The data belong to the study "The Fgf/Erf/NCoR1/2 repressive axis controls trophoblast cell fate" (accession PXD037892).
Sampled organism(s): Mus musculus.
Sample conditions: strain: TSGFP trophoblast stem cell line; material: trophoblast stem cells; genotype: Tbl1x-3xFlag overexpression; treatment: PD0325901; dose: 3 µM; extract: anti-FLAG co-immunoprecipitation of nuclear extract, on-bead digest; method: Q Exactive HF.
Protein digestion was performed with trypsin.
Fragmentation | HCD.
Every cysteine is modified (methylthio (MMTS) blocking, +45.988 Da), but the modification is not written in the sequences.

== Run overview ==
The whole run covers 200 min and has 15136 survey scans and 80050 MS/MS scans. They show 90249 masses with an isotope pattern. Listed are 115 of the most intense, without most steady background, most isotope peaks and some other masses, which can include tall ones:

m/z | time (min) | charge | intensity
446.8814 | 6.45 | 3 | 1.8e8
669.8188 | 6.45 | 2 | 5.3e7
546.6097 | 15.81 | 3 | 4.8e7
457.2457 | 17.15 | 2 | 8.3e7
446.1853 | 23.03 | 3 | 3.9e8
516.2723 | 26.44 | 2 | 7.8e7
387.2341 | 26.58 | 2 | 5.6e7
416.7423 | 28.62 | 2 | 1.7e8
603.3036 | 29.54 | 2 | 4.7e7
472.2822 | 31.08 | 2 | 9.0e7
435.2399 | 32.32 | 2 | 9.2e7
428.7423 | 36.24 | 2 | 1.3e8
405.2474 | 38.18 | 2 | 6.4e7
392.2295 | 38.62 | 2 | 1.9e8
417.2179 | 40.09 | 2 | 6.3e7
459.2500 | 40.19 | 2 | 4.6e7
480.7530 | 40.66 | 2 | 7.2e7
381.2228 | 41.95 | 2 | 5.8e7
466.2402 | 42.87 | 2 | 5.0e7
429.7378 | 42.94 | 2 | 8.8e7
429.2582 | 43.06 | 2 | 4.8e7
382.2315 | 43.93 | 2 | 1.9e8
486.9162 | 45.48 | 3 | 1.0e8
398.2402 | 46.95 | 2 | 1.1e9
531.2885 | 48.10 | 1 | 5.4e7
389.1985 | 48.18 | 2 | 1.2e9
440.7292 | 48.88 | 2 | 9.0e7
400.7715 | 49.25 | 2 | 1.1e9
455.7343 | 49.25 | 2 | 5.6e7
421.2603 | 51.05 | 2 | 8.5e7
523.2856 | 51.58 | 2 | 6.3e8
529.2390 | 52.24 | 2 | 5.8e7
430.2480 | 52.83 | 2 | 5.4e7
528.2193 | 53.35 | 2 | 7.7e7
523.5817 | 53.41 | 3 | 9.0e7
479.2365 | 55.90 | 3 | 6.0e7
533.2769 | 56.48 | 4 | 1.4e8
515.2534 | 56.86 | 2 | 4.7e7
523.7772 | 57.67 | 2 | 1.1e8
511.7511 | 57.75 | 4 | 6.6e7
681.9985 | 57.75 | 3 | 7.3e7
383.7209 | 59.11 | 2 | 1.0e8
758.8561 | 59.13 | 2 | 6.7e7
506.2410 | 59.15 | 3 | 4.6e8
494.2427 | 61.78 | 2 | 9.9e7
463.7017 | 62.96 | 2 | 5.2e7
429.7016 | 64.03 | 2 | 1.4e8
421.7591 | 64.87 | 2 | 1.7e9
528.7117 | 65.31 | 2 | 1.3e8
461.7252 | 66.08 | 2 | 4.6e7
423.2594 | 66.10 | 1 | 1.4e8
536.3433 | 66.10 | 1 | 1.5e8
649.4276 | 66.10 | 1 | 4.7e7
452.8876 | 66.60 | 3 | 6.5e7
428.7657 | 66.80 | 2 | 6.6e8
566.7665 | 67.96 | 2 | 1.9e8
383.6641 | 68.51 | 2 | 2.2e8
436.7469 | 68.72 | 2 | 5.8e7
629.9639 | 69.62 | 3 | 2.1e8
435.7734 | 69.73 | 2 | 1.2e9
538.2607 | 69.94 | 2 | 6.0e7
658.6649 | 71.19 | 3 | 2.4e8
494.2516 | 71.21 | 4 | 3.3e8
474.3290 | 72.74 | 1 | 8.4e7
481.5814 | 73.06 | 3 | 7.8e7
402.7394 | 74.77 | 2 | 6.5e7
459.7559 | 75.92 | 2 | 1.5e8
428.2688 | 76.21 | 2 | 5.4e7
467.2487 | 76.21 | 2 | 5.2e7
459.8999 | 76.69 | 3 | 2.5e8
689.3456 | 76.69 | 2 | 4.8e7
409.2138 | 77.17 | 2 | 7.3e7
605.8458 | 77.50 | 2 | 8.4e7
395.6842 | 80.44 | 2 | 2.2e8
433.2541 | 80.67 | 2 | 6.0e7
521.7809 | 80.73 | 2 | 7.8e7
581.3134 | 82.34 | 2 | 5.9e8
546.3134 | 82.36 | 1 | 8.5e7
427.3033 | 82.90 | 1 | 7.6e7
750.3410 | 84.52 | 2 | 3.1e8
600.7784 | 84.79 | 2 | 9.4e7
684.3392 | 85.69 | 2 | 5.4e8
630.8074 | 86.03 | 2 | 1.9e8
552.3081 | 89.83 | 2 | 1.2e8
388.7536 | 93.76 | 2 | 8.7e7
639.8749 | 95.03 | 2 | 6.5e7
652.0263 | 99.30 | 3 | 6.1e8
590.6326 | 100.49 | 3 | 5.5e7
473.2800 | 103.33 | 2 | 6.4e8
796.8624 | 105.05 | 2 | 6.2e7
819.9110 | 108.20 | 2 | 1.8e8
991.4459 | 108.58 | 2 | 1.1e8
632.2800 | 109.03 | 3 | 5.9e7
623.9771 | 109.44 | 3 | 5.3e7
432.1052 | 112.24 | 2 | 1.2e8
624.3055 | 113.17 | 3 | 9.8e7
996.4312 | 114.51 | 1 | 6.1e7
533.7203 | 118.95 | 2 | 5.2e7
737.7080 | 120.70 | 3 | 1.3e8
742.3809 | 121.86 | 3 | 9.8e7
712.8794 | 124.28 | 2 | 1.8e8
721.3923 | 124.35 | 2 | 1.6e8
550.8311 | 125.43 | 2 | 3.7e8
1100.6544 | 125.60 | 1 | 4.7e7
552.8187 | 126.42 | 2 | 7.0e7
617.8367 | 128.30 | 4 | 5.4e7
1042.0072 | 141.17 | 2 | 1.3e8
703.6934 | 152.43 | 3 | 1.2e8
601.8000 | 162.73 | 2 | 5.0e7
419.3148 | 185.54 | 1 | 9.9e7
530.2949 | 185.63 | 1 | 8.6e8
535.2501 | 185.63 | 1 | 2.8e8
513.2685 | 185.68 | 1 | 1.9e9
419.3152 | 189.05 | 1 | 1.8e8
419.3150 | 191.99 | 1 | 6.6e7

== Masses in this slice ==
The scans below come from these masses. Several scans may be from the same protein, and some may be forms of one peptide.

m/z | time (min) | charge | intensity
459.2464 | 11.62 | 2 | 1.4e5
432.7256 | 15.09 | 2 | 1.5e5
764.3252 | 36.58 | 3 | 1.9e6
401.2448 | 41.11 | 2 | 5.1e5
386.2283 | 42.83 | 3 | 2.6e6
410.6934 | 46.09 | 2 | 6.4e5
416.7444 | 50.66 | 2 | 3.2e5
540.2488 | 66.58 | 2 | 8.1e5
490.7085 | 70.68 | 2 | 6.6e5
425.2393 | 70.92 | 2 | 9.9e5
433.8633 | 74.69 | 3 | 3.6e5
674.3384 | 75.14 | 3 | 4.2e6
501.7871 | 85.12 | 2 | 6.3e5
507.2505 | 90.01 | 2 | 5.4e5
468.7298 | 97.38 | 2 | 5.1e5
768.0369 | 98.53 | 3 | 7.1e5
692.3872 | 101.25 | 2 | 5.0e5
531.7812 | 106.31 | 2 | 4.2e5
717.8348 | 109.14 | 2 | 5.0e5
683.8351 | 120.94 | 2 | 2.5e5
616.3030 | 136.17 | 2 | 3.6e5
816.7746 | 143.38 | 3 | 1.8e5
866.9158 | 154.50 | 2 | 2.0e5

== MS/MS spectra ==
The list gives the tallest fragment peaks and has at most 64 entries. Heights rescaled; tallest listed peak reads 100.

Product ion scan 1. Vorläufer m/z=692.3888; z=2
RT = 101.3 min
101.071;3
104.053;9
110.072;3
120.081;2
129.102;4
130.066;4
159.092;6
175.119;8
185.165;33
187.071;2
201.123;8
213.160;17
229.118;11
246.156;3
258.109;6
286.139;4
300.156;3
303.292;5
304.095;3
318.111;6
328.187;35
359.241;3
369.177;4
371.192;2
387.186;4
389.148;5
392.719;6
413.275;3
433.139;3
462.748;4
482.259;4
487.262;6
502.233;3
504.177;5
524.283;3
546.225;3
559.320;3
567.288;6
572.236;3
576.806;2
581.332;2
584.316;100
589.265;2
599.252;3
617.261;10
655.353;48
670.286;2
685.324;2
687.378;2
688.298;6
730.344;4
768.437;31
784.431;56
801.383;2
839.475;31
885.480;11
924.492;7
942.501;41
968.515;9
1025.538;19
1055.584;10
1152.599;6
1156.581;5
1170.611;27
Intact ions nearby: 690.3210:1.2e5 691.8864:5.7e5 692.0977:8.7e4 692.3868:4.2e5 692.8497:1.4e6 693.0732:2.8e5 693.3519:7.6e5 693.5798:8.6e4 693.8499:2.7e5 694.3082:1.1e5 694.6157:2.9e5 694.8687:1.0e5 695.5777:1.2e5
Explained peaks:
175.119	y1+ +R
359.241	y3+ +AL
559.320	y5+ +AE
687.378	y6+ +Q
371.192	b3+ +QLE
584.316	b5+ +GR
1025.538	b9+
567.288	b5-NH3+
101.071	a1+
300.156	LEG internal
Rank 1: QLEGRLQAEALR (60%)
From: Trichoplein keratin filament-binding protein (Tchp, Q3TVW5), if the peptide is right
Looks chimeric with: LDMGEALAPPSQR, charge 2, m/z 692.85; its peaks: b2+ 229.118, y4+ 487.262, b5+ 546.225, b6+ 617.261, y6+ 655.353, b7+ 730.344, y7+ 768.437, b8+ 801.383, y8+ 839.475, y9+ 968.515, y11+ 1156.581

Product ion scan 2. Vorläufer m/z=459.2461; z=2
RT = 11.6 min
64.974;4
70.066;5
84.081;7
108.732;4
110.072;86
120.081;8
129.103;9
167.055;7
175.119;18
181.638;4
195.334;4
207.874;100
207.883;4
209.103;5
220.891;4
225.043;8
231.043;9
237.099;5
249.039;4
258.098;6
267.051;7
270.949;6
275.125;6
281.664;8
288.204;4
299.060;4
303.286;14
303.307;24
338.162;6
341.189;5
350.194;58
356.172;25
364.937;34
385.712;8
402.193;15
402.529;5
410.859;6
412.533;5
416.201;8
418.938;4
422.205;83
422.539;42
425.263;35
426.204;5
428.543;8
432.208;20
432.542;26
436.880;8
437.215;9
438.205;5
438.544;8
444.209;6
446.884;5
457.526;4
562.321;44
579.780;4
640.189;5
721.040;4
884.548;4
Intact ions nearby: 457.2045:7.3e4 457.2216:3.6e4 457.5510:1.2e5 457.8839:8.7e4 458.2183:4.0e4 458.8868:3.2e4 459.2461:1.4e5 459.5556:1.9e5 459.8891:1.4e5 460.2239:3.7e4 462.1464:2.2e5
Explained peaks:
175.119	y1+ +R
288.204	y2+ +L
425.263	y3+ +H
562.321	y4+ +H
281.664	y4++
350.194	y5++ +H
385.712	y6++ +A
356.172	b3+ +FAH
338.162	b3-H2O+
110.072	H immonium
120.081	F immonium
Rank 1: FAHHHLR (99%)
From: non-specific serine/threonine protein kinase (mKIAA0687, Q6ZQ68)

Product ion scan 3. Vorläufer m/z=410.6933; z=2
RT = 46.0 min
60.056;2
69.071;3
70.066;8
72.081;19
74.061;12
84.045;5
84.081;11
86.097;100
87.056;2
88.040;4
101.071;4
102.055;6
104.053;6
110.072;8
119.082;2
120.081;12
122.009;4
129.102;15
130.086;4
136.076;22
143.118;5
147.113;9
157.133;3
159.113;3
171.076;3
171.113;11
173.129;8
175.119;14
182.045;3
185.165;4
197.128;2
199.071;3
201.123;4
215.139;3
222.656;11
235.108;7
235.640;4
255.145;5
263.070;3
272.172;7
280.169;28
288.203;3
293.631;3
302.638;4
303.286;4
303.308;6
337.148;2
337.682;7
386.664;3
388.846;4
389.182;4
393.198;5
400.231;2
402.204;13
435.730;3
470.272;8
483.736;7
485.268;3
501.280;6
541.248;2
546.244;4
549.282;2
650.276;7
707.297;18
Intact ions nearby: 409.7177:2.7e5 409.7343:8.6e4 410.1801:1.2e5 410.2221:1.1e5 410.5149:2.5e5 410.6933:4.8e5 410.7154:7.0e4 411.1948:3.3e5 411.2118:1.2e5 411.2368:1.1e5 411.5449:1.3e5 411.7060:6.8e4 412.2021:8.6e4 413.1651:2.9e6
Explained peaks:
175.119	y1+ +R
272.172	y2+ +P
400.231	y3+ +Q
501.280	y4+ +T
650.276	y5+ +C
707.297	y6+ +G
171.113	b2+ +IG
255.145	y2-NH3+
143.118	a2+
70.066	P immonium
74.061	T immonium
84.045	Q-NH3 immonium
86.097	L/I immonium
101.071	Q immonium
Rank 1: IGCTQPR (99%)
From: ATP-dependent RNA helicase DHX8 (Dhx8, A2A4P0)

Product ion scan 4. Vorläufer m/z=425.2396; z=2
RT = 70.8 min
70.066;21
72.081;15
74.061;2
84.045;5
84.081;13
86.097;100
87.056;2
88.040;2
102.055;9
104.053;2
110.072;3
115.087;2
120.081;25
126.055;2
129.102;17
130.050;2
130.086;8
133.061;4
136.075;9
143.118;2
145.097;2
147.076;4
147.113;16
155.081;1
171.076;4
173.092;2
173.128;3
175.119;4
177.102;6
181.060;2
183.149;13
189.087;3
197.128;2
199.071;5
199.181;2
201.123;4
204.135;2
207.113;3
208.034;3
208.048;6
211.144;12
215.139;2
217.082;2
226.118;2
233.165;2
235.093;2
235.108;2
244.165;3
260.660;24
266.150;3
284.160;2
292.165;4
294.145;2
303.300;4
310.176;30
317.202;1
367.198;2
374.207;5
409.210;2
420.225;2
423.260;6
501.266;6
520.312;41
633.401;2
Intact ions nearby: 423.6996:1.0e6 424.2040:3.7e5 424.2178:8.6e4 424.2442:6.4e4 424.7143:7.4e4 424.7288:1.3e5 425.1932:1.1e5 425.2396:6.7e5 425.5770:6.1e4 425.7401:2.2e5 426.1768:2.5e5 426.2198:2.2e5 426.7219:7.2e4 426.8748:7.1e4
Explained peaks:
147.113	y1+ +K
310.176	y2+ +Y
423.260	y3+ +I
520.312	y4+ +P
260.660	y4++
633.401	y5+ +L
317.202	y5++
217.082	b2+ +ES
129.102	y1-H2O+
130.086	y1-NH3+
292.165	y2-H2O+
199.071	b2-H2O+
409.210	b4-H2O+
102.055	a1+
189.087	a2+
173.128	SL-CO internal
183.149	LP-CO internal
201.123	SL internal
211.144	LP internal
374.207	PIY internal
70.066	P immonium
84.045	E-H2O immonium
84.081	K-NH3 immonium
86.097	L/I immonium
136.075	Y immonium
Rank 1: ESLPIYK (98%)
From: ATP-dependent RNA helicase DHX8 (Dhx8, A2A4P0)

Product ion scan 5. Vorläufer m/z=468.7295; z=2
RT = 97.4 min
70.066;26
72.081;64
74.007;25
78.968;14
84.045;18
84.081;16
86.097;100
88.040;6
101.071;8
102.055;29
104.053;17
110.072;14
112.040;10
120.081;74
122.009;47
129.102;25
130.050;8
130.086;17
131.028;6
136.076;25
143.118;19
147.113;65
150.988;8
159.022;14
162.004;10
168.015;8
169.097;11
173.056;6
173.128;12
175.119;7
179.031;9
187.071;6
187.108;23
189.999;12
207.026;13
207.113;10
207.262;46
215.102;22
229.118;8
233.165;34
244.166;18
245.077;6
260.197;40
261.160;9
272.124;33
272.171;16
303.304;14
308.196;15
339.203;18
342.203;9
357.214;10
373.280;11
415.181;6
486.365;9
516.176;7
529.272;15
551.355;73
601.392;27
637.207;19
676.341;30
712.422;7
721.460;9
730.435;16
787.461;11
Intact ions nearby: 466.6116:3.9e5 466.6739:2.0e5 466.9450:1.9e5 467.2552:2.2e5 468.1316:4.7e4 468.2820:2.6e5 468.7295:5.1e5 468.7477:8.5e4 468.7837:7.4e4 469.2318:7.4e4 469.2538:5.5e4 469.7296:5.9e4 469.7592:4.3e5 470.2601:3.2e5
Explained peaks:
147.113	y1+ +K
260.197	y2+ +I
373.280	y3+ +I
486.365	y4+ +L
601.392	y5+ +D
730.435	y6+ +E
787.461	y7+ +G
207.026	b2+ +CG
129.102	y1-H2O+
130.086	y1-NH3+
712.422	y6-H2O+
122.009	a1+
179.031	a2+
342.203	DLI internal
415.181	GEDL internal
84.045	E-H2O immonium
84.081	K-NH3 immonium
86.097	L/I immonium
88.040	D immonium
102.055	E immonium
Rank 1: CGEDLIIK (99%)
From: TAR DNA-binding protein 43 (Tardbp, Q921F2)

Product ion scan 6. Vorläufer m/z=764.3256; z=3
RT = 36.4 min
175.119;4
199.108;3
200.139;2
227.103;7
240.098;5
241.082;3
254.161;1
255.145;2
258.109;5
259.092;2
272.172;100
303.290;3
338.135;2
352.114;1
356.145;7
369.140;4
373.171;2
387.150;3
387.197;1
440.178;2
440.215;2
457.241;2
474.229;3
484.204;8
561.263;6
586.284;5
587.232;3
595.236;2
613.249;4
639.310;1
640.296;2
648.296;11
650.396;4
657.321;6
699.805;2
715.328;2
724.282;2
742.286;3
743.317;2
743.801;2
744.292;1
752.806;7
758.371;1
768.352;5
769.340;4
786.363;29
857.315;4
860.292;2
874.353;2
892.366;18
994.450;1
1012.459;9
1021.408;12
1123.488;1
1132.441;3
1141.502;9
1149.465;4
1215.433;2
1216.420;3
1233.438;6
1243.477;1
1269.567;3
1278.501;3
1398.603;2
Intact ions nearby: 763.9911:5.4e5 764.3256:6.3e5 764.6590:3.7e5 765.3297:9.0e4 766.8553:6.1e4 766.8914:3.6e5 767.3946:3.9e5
Explained peaks: none
Rank 1: not identified

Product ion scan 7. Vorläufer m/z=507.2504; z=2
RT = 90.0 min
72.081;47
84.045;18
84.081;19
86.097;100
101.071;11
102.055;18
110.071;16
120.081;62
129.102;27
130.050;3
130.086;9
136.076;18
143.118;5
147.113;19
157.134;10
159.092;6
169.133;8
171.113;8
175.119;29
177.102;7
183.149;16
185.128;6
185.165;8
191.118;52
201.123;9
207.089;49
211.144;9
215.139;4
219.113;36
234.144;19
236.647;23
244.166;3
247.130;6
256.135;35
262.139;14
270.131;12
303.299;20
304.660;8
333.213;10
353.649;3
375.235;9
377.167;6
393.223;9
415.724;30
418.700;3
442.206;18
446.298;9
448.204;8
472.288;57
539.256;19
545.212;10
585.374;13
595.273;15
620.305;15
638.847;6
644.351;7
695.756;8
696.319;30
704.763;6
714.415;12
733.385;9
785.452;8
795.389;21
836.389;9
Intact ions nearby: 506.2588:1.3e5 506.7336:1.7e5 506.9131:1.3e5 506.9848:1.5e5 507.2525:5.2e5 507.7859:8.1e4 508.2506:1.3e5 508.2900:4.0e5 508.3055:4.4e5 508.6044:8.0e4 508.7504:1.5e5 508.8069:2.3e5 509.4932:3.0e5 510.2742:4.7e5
Explained peaks:
147.113	y1+ +K
262.139	y2+ +D
377.167	y3+ +D
448.204	y4+ +A
595.273	y5+ +F
696.319	y6+ +T
795.389	y7+ +V
219.113	b2+ +AF
129.102	y1-H2O+
130.086	y1-NH3+
191.118	a2+
72.081	V immonium
84.081	K-NH3 immonium
120.081	F immonium
Rank 1: AFVTFADDK (99%)
From: TAR DNA-binding protein 43 (Tardbp, Q921F2)

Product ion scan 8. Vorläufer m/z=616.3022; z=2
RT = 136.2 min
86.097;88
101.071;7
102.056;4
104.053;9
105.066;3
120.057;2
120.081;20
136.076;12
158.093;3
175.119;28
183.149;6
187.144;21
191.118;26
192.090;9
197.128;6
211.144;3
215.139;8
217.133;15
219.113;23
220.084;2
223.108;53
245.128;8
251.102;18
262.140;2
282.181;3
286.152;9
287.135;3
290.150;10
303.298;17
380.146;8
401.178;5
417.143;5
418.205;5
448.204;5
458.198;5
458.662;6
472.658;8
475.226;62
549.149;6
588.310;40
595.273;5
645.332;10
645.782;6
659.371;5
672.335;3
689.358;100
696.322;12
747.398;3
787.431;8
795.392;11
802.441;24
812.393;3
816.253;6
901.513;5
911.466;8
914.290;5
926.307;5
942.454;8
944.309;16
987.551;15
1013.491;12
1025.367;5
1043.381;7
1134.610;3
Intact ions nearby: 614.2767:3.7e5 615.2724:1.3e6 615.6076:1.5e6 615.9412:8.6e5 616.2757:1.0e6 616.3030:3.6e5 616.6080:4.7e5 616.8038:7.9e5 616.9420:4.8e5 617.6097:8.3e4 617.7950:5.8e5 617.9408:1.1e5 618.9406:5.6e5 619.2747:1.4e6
Against scan 7, this peptide measures about 218.10 Da heavier. Recurring here: scan 7's b2+, y2+, y4+, y5+, y6+ and y7+.
Explained peaks:
262.140	y2+ +DK
448.204	y4+ +AD
595.273	y5+ +F
696.322	y6+ +T
795.392	y7+ +V
942.454	y8+ +F
1013.491	y9+ +A
219.113	b2+ +AF
290.150	b3+ +A
191.118	a2+
120.081	F immonium
Rank 1: AFAFVTFADDK (99%)
From: TAR DNA-binding protein 43 (Tardbp, Q921F2)

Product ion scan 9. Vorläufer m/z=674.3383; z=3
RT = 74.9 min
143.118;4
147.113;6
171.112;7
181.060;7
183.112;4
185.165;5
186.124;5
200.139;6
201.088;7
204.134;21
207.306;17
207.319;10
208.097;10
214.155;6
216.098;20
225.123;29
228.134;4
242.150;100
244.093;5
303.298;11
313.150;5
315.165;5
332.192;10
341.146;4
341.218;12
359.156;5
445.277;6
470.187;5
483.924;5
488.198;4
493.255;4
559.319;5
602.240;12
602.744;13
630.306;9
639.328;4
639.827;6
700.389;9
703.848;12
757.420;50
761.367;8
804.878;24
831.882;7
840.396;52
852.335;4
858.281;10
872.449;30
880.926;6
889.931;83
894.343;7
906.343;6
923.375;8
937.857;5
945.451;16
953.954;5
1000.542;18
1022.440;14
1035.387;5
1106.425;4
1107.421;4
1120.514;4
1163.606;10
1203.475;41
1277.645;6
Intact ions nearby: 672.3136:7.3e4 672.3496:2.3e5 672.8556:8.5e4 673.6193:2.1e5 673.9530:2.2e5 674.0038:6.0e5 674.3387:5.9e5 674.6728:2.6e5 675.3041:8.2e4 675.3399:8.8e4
Explained peaks: none
Rank 1: unidentified

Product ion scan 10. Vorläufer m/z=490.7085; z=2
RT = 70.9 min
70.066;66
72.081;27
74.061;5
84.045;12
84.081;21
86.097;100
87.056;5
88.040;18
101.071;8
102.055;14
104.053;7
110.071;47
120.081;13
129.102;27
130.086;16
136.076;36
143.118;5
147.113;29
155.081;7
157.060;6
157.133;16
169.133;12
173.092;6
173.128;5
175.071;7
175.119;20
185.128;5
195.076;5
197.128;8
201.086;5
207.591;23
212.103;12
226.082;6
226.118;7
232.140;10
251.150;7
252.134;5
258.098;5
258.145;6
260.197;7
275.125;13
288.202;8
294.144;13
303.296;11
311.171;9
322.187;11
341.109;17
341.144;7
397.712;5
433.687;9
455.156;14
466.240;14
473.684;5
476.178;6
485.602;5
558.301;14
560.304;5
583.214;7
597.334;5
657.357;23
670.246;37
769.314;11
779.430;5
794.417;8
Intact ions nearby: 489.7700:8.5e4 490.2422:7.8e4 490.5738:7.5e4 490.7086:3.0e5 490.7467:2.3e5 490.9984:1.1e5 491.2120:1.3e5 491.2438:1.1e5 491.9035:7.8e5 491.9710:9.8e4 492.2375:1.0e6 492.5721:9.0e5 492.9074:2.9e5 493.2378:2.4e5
Explained peaks:
175.119	y1+ +R
455.156	y3+ +CM
583.214	y4+ +Q
670.246	y5+ +S
769.314	y6+ +V
433.687	y7++ +P
212.103	b2+ +NP
311.171	b3+ +V
195.076	b2-NH3+
294.144	b3-NH3+
87.056	a1+
70.066	P immonium
72.081	V immonium
84.045	Q-NH3 immonium
101.071	Q immonium
104.053	M immonium
Rank 1: NPVSQCMR (99%)
From: TAR DNA-binding protein 43 (Tardbp, Q921F2)

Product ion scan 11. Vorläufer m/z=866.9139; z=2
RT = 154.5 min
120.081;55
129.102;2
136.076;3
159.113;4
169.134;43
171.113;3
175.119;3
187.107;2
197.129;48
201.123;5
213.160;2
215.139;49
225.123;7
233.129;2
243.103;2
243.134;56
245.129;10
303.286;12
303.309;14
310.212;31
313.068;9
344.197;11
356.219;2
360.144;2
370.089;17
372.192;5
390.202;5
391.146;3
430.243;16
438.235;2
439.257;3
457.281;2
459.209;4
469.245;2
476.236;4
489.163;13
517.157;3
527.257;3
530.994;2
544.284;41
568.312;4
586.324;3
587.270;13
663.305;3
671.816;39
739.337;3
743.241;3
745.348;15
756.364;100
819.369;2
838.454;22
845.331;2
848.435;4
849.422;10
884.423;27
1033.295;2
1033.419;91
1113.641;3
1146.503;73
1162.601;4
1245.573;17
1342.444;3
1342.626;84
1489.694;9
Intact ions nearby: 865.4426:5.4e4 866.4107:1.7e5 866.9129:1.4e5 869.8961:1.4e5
Explained peaks:
175.119	y1+ +R
430.243	y4+ +PSA
544.284	y5+ +N
756.364	y7+ +PD
884.423	y8+ +Q
1033.419	y9+ +C
1146.503	y10+ +L
1245.573	y11+ +V
1342.626	y12+ +P
671.816	y12++
1489.694	y13+ +F
745.348	y13++
243.134	b2+ +EL
390.202	b3+ +F
586.324	b5+ +PV
527.257	y5-NH3+
739.337	y7-NH3+
663.305	y12-NH3++
225.123	b2-H2O+
372.192	b3-H2O+
469.245	b4-H2O+
568.312	b5-H2O+
215.139	a2+
169.134	PV-CO internal
197.129	PV internal
213.160	VL internal
245.129	FP internal
310.212	PVL internal
344.197	FPV internal
391.146	LCQ internal
457.281	LFPV internal
459.209	PVLC internal
587.270	PVLCQ internal
120.081	F immonium
Rank 1: ELFPVLCQPDNPSAR isolated at M+1 (99%)
From: ATP-dependent RNA helicase DHX8 (Dhx8, A2A4P0)

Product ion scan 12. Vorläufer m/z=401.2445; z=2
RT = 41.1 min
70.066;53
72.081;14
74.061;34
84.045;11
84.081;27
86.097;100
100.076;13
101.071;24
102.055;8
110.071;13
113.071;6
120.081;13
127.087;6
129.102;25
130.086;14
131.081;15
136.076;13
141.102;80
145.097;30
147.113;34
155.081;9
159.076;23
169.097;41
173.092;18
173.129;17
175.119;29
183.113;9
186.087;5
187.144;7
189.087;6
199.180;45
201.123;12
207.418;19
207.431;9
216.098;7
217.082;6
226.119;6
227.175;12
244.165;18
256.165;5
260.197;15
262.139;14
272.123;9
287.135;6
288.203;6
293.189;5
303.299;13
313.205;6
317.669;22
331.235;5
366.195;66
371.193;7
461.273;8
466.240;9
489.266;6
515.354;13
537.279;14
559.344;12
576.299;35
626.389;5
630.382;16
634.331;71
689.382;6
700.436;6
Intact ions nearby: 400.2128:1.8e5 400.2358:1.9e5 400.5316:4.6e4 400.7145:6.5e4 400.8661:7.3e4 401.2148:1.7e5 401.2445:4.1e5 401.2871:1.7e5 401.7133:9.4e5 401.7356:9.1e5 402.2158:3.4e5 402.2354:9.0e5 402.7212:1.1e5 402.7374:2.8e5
Explained peaks:
147.113	y1+ +K
260.197	y2+ +I
331.235	y3+ +A
515.354	y5+ +LA
700.436	y7+ +GQ
159.076	b2+ +TG
287.135	b3+ +Q
129.102	y1-H2O+
130.086	y1-NH3+
626.389	y6-NH3+
74.061	a1+
131.081	a2+
256.165	LAA internal
84.045	Q-NH3 immonium
84.081	K-NH3 immonium
86.097	L/I immonium
101.071	Q immonium
Rank 1: TGQLAAIK (99%)
From: non-specific serine/threonine protein kinase (mKIAA0687, Q6ZQ68) (or a close relative)

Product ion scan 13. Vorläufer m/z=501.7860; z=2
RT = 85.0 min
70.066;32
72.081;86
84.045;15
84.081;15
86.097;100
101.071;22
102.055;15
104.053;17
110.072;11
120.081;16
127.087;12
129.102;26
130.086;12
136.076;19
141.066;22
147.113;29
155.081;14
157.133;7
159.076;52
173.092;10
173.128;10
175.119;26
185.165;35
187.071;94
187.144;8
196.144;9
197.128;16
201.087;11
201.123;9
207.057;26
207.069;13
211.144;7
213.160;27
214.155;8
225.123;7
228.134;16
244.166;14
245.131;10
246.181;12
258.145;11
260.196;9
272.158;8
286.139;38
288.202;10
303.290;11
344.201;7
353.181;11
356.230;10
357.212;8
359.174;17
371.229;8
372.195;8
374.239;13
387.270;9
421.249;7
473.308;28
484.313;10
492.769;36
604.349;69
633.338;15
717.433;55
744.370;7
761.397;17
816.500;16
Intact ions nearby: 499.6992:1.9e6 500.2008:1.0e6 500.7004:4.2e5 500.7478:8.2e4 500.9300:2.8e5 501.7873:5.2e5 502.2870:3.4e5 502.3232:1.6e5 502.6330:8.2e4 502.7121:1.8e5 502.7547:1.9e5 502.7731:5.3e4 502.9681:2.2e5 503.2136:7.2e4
Explained peaks:
147.113	y1+ +K
246.181	y2+ +V
374.239	y3+ +Q
473.308	y4+ +V
604.349	y5+ +M
717.433	y6+ +L
816.500	y7+ +V
187.071	b2+ +GE
286.139	b3+ +V
129.102	y1-H2O+
130.086	y1-NH3+
356.230	y3-H2O+
357.212	y3-NH3+
159.076	a2+
258.145	a3+
185.165	VL-CO internal
213.160	VL internal
228.134	VQ internal
245.131	LM internal
344.201	VLM internal
359.174	MVQ internal
72.081	V immonium
84.045	E-H2O immonium
84.081	K-NH3 immonium
86.097	L/I immonium
101.071	Q immonium
102.055	E immonium
104.053	M immonium
Rank 1: GEVLMVQVK (99%)
From: TAR DNA-binding protein 43 (Tardbp, Q921F2)

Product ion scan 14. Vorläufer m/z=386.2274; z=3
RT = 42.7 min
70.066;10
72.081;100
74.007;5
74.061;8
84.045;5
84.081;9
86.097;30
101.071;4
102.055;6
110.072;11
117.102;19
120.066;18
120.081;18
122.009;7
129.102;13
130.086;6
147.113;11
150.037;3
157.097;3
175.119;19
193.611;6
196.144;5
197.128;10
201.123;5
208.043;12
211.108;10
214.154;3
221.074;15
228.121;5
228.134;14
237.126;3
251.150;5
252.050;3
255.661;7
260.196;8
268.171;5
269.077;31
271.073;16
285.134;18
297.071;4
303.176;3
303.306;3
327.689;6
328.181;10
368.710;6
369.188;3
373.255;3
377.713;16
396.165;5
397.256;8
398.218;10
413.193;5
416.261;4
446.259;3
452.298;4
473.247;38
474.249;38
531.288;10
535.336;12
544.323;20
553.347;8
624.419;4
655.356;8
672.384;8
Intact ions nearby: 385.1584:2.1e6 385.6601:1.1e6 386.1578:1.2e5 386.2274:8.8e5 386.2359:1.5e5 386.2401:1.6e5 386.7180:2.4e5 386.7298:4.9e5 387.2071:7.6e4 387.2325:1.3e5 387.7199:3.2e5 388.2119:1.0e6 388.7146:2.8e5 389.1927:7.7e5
Explained peaks:
147.113	y1+ +K
74.061	y1++
260.196	y2+ +L
655.356	b5+
328.181	b5++
129.102	y1-H2O+
130.086	y1-NH3+
84.045	E-H2O immonium
84.081	K-NH3 immonium
86.097	L/I immonium
101.071	Q immonium
102.055	E immonium
Rank 1: RIQQEEILK (85%)
From: Septin-14 (Septin14, Q9DA97)

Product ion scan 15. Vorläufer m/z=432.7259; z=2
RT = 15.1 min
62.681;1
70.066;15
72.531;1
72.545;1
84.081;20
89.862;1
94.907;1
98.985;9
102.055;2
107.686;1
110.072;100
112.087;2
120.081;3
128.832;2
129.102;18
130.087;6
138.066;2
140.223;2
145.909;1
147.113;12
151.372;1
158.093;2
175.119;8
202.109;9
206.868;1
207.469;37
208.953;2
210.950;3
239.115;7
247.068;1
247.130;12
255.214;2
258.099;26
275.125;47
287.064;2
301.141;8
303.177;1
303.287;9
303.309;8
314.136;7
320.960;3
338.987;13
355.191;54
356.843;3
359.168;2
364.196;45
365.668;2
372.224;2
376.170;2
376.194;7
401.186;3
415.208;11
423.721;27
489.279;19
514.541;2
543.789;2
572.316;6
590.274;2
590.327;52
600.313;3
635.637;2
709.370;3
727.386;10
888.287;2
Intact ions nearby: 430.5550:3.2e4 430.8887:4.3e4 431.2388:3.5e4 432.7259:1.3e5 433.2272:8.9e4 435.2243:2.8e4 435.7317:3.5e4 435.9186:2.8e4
Explained peaks:
175.119	y1+ +R
376.194	y4+ +GGS
489.279	y5+ +I
590.327	y6+ +T
727.386	y7+ +H
364.196	y7++
275.125	b2+ +HH
376.170	b3+ +T
158.093	y1-NH3+
359.168	y4-NH3+
572.316	y6-H2O+
709.370	y7-H2O+
355.191	y7-H2O++
247.130	a2+
423.721	parent-H2O++
239.115	HT internal
110.072	H immonium
112.087	R-NH3 immonium
Rank 1: HHTIGGSR (99%)
From: Large ribosomal subunit protein eL15 (Rpl15, Q9CZM2)

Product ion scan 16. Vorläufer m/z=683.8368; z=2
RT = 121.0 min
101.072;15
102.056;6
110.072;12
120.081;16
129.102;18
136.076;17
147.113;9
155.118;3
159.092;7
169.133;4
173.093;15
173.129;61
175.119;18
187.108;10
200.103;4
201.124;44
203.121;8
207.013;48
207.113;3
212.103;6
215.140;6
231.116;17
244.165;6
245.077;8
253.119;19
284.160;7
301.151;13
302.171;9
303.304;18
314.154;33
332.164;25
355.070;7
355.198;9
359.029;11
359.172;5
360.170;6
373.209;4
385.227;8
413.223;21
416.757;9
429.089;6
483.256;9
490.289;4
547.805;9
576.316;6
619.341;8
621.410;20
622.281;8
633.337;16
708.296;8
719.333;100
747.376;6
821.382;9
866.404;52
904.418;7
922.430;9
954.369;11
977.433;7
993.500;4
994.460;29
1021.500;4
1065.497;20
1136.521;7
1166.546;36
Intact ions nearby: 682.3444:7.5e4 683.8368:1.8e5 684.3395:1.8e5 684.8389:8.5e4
Explained peaks:
175.119	y1+ +R
622.281	y6+
719.333	y7+ +P
360.170	y7++
866.404	y8+ +F
994.460	y9+ +Q
1065.497	y10+ +A
1166.546	y11+ +T
201.124	b2+ +TV
302.171	b3+ +T
373.209	b4+ +A
977.433	y9-NH3+
284.160	b3-H2O+
355.198	b4-H2O+
483.256	b5-H2O+
173.129	a2+
173.093	TA internal
200.103	AQ internal
301.151	TAQ internal
101.072	Q immonium
120.081	F immonium
Rank 1: TVTAQFPGACGLR (99%)
From: TAR DNA-binding protein 43 (Tardbp, Q921F2)

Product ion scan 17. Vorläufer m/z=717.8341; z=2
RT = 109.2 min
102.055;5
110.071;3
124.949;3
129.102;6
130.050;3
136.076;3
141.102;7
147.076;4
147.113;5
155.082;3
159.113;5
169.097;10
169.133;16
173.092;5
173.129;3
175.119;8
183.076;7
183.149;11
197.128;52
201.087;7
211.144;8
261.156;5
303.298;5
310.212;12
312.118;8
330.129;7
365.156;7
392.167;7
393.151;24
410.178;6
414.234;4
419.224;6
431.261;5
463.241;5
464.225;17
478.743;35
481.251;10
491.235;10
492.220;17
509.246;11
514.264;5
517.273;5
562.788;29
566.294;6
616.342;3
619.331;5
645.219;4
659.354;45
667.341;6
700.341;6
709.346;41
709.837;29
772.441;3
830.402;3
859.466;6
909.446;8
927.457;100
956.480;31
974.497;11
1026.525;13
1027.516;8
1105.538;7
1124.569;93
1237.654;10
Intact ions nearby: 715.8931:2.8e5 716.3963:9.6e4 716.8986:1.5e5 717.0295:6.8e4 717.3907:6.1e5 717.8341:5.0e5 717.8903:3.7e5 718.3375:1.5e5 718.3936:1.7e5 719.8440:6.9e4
Explained peaks:
147.113	y1+ +K
261.156	y2+ +N
431.261	y4+ +GL
659.354	y6+ +PM
772.441	y7+ +I
859.466	y8+ +S
974.497	y9+ +D
1105.538	y10+ +M
201.087	b2+ +EA
330.129	b3+ +E
129.102	y1-H2O+
414.234	y4-NH3+
956.480	y9-H2O+
478.743	y9-H2O++
183.076	b2-H2O+
312.118	b3-H2O+
645.219	b6-H2O+
102.055	a1+
173.092	a2+
Rank 1: EAEMDSIPMGLNK (99%)
From: ATP-dependent RNA helicase DHX8 (Dhx8, A2A4P0)
Looks chimeric with: VPIPAPNEVLNDR, charge 2, m/z 717.39; its peaks: y1+ 175.119, b2+ 197.128, b3+ 310.212, y4+ 517.273, y5+ 616.342, y9+ 1027.516, y10+ 1124.569, y11+ 1237.654

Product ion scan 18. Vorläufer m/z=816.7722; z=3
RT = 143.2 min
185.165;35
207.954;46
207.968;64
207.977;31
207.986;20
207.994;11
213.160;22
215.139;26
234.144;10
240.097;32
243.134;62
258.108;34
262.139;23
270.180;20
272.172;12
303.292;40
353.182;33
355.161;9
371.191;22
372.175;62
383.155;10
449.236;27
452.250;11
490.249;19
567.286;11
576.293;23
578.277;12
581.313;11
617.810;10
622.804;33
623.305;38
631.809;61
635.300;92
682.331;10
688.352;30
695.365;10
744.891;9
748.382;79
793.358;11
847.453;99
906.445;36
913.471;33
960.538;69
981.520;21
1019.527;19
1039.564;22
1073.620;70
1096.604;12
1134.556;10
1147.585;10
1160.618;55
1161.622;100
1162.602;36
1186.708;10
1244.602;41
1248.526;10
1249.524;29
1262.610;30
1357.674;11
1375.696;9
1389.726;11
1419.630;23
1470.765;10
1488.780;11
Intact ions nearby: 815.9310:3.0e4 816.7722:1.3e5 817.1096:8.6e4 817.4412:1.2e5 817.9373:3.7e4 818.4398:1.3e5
Explained peaks:
449.236	y5+
578.277	y6+ +E
635.300	y7+ +G
748.382	y8+ +I
847.453	y9+ +V
960.538	y10+ +I
1073.620	y11+ +L
1186.708	y12+ +I
1039.564	y20++
258.108	b2+ +EQ
371.191	b3+ +L
1134.556	b10+
1262.610	b11+ +Q
631.809	b11++
1375.696	b12+ +I
688.352	b12++
1488.780	b13+ +L
744.891	b13++
981.520	y19-NH3++
240.097	b2-H2O+
353.182	b3-H2O+
452.250	b4-H2O+
1244.602	b11-H2O+
622.804	b11-H2O++
1357.674	b12-H2O+
1470.765	b13-H2O+
185.165	LV-CO internal
213.160	LV internal
270.180	VIG internal
623.305	b11-H2O++ iso1
Rank 1: EQLVQAVHDNQILIVIGETGSGK (99%)
From: ATP-dependent RNA helicase DHX8 (Dhx8, A2A4P0)

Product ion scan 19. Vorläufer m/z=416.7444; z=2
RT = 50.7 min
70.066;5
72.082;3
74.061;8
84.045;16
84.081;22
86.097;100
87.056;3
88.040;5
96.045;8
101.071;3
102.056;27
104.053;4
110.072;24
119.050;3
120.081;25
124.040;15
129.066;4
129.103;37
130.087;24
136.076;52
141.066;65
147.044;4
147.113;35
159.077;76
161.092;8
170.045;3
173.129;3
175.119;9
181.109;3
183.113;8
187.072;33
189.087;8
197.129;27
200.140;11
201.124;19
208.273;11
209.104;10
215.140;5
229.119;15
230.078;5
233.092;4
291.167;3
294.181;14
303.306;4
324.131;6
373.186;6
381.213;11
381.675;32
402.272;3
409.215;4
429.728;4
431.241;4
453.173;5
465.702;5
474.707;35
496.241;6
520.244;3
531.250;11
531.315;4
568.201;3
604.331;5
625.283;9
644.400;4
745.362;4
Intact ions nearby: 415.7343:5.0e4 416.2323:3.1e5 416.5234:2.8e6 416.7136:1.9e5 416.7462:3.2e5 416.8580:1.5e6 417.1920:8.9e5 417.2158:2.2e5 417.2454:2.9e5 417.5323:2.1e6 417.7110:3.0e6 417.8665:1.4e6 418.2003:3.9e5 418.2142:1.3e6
Explained peaks:
147.113	y1+ +K
402.272	y4+ +VGV
531.315	y5+ +E
644.400	y6+ +I
189.087	b2+ +TS
129.103	y1-H2O+
130.087	y1-NH3+
74.061	a1+
161.092	a2+
72.082	V immonium
84.045	E-H2O immonium
84.081	K-NH3 immonium
86.097	L/I immonium
102.056	E immonium
Rank 1: TSIEVGVK (95%)
From: POU domain, class 3, transcription factor 1 (Pou3f1, P21952)

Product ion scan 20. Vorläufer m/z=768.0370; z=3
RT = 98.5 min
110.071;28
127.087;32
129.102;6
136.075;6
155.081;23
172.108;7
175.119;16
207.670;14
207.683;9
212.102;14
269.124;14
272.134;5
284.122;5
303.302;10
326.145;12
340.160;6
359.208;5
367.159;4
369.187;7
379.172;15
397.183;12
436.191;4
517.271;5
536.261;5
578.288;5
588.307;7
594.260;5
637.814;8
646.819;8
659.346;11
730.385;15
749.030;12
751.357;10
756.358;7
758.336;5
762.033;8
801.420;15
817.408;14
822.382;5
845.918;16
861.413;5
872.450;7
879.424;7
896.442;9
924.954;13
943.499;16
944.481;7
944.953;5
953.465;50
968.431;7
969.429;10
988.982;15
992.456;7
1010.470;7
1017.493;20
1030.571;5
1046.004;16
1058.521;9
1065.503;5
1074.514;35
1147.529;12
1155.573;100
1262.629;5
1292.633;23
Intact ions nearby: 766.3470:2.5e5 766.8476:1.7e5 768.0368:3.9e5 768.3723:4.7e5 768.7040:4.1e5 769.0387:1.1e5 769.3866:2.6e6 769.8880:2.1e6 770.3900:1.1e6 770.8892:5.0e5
Explained peaks:
175.119	y1+ +R
517.271	y5+
588.307	y6+ +A
659.346	y7+ +A
730.385	y8+ +A
801.420	y9+ +A
872.450	y10+ +A
943.499	y11+ +A
1058.521	y12+ +D
1155.573	y13+ +P
578.288	y13++
1292.633	y14+ +H
646.819	y14++
817.408	y17++ +PLM
845.918	y18++ +G
896.442	y19++ +T
924.954	y20++ +G
953.465	y21++ +G
988.982	y22++ +A
1017.493	y23++ +G
1046.004	y24++ +G
1074.514	y25++ +G
749.030	y26+++ +P
155.081	b2+ +GP
212.102	b3+ +G
269.124	b4+ +G
326.145	b5+ +G
397.183	b6+ +A
879.424	b12+
1010.470	b13+ +M
1147.529	b14+ +H
822.382	b20++
637.814	y14-H2O++
944.953	y21-NH3++
1065.503	y25-H2O++
379.172	b6-H2O+
436.191	b7-H2O+
594.260	b9-H2O+
861.413	b12-H2O+
992.456	b13-H2O+
127.087	a2+
369.187	a6+
762.033	parent-H2O+++
284.122	PDA internal
340.160	PGGGA internal
110.071	H immonium
Rank 1: GPGGGAGGTGPLMHPDAAAAAAAAAER (99%)
From: POU domain, class 3, transcription factor 1 (Pou3f1, P21952)

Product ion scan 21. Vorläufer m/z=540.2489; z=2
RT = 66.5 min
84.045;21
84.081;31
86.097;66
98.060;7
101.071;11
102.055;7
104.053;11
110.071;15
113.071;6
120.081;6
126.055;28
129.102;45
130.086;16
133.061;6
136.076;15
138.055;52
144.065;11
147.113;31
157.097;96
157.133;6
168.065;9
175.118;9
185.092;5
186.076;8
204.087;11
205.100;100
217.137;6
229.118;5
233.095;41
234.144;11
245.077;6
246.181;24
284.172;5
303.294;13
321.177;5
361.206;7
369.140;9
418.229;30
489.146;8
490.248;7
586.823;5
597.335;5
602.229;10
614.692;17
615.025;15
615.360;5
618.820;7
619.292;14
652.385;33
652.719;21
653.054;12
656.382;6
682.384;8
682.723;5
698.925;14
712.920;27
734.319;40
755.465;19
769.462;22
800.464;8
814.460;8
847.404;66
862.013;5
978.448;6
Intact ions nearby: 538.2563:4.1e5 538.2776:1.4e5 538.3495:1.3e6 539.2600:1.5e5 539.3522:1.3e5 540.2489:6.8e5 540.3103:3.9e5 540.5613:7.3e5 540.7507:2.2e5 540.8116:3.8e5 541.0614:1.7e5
Explained peaks:
147.113	y1+ +K
246.181	y2+ +V
361.206	y3+ +D
490.248	y4+ +E
619.292	y5+ +E
734.319	y6+ +D
847.404	y7+ +L
978.448	y8+ +M
233.095	b2+ +TM
129.102	y1-H2O+
130.086	y1-NH3+
205.100	a2+
489.146	DEED internal
84.045	E-H2O immonium
84.081	K-NH3 immonium
86.097	L/I immonium
102.055	E immonium
104.053	M immonium
Rank 1: TMLDEEDVK (99%)
From: ATP-dependent RNA helicase DHX8 (Dhx8, A2A4P0)

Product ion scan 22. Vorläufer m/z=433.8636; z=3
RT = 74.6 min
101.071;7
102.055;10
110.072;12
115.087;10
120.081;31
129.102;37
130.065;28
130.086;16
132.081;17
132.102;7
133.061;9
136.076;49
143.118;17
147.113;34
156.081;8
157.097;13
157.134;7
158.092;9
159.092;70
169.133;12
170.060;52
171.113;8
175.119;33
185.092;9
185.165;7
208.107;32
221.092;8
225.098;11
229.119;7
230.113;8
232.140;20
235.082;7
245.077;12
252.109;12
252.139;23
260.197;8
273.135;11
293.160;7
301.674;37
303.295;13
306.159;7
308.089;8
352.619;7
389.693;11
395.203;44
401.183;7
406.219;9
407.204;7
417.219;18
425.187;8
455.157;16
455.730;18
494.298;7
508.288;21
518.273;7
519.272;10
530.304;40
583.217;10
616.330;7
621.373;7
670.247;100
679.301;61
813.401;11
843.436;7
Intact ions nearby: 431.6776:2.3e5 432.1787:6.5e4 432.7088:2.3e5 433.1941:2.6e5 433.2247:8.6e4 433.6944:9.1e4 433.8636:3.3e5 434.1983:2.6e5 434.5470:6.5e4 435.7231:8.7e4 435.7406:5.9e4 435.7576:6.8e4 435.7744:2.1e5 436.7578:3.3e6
Compared with scan 10, the neutral mass is about 319.17 Da heavier. Shared peaks include scan 10's y1+, y3+, y4+ and y5+.
Explained peaks:
175.119	y1+ +R
306.159	y2+ +M
455.157	y3+ +C
583.217	y4+ +Q
670.247	y5+ +S
158.092	y1-NH3+
406.219	a3+
101.071	Q immonium
136.076	Y immonium
Rank 1: YRNPVSQCMR (99%)
From: TAR DNA-binding protein 43 (Tardbp, Q921F2)

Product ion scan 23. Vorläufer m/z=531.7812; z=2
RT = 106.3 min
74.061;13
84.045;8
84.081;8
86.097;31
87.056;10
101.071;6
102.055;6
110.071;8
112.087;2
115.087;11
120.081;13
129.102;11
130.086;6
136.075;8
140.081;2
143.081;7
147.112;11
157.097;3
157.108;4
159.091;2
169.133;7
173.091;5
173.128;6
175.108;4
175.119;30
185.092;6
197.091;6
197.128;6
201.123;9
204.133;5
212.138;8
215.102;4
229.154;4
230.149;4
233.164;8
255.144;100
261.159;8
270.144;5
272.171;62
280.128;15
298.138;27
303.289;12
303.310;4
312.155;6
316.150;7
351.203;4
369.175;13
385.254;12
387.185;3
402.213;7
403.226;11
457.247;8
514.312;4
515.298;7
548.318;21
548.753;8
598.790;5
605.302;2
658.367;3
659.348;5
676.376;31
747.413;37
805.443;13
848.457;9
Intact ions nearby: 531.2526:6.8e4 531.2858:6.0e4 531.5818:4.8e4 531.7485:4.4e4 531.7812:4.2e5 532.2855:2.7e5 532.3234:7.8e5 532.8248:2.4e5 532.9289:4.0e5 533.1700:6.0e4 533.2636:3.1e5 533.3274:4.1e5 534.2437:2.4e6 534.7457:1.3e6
Explained peaks:
175.119	y1+ +R
272.171	y2+ +P
385.254	y3+ +L
548.318	y4+ +Y
676.376	y5+ +Q
747.413	y6+ +A
848.457	y7+ +T
215.102	b2+ +(+42.01)-AT
316.150	b3+ +T
387.185	b4+ +A
157.108	y1-H2O+
255.144	y2-NH3+
659.348	y5-NH3+
197.091	b2-H2O+
298.138	b3-H2O+
369.175	b4-H2O+
173.091	TA internal
74.061	T immonium
84.045	Q-NH3 immonium
86.097	L/I immonium
101.071	Q immonium
112.087	R-NH3 immonium
136.075	Y immonium
Rank 1: (+42.01)-ATTAQYLPR (99%)
From: POU domain, class 3, transcription factor 1 (Pou3f1, P21952)

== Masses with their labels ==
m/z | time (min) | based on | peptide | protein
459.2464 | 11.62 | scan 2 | FAHHHLR | non-specific serine/threonine protein kinase (Q6ZQ68)
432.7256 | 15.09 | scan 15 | HHTIGGSR | Rpl15
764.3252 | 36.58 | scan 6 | unlabelled | -
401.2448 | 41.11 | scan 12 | TGQLAAIK | non-specific serine/threonine protein kinase (Q6ZQ68) (or a close relative)
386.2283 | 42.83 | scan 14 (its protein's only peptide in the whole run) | RIQQEEILK | Septin14 (rests on one peptide)
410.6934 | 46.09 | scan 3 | IGCTQPR | Dhx8
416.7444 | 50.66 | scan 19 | TSIEVGVK | Pou3f1
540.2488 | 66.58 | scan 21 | TMLDEEDVK | Dhx8
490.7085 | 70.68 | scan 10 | NPVSQCMR | Tardbp
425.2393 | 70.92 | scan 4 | ESLPIYK | Dhx8
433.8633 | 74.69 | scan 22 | YRNPVSQCMR | Tardbp
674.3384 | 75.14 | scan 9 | unlabelled | -
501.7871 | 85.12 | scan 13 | GEVLMVQVK | Tardbp
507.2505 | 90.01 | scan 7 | AFVTFADDK | Tardbp
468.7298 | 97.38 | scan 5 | CGEDLIIK | Tardbp
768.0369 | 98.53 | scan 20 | GPGGGAGGTGPLMHPDAAAAAAAAAER | Pou3f1
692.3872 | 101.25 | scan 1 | QLEGRLQAEALR (uncertain) | Tchp, if the peptide is right
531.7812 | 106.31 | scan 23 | (+42.01)-ATTAQYLPR | Pou3f1
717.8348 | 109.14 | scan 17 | EAEMDSIPMGLNK | Dhx8
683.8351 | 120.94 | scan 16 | TVTAQFPGACGLR | Tardbp
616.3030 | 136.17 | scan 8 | AFAFVTFADDK | Tardbp
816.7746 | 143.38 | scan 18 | EQLVQAVHDNQILIVIGETGSGK | Dhx8
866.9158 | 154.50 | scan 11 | ELFPVLCQPDNPSAR isolated at M+1 | Dhx8

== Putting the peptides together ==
- Scans 2 and 12: 2 peptides of non-specific serine/threonine protein kinase (mKIAA0687, Q6ZQ68). These scans cover residues 10-17 and 522-528 of its 1255 residues. 1 of the peptides could also come from a close relative.
- Scans 3, 4, 11, 17, 18 and 21: 6 peptides of ATP-dependent RNA helicase DHX8 (Dhx8, A2A4P0). These scans cover residues 117-140, 519-531, 587-593, 596-618 and 637-643 of its 1244 residues.
- Scans 5, 7, 8, 10, 13, 16 and 22: 7 peptides of TAR DNA-binding protein 43 (Tardbp, Q921F2). These scans cover residues 30-52, 128-136, 228-238 and 244-251 of its 414 residues.
- Scans 19, 20 and 23: 3 peptides of POU domain, class 3, transcription factor 1 (Pou3f1, P21952). These scans cover residues 2-37 and 342-349 of its 449 residues.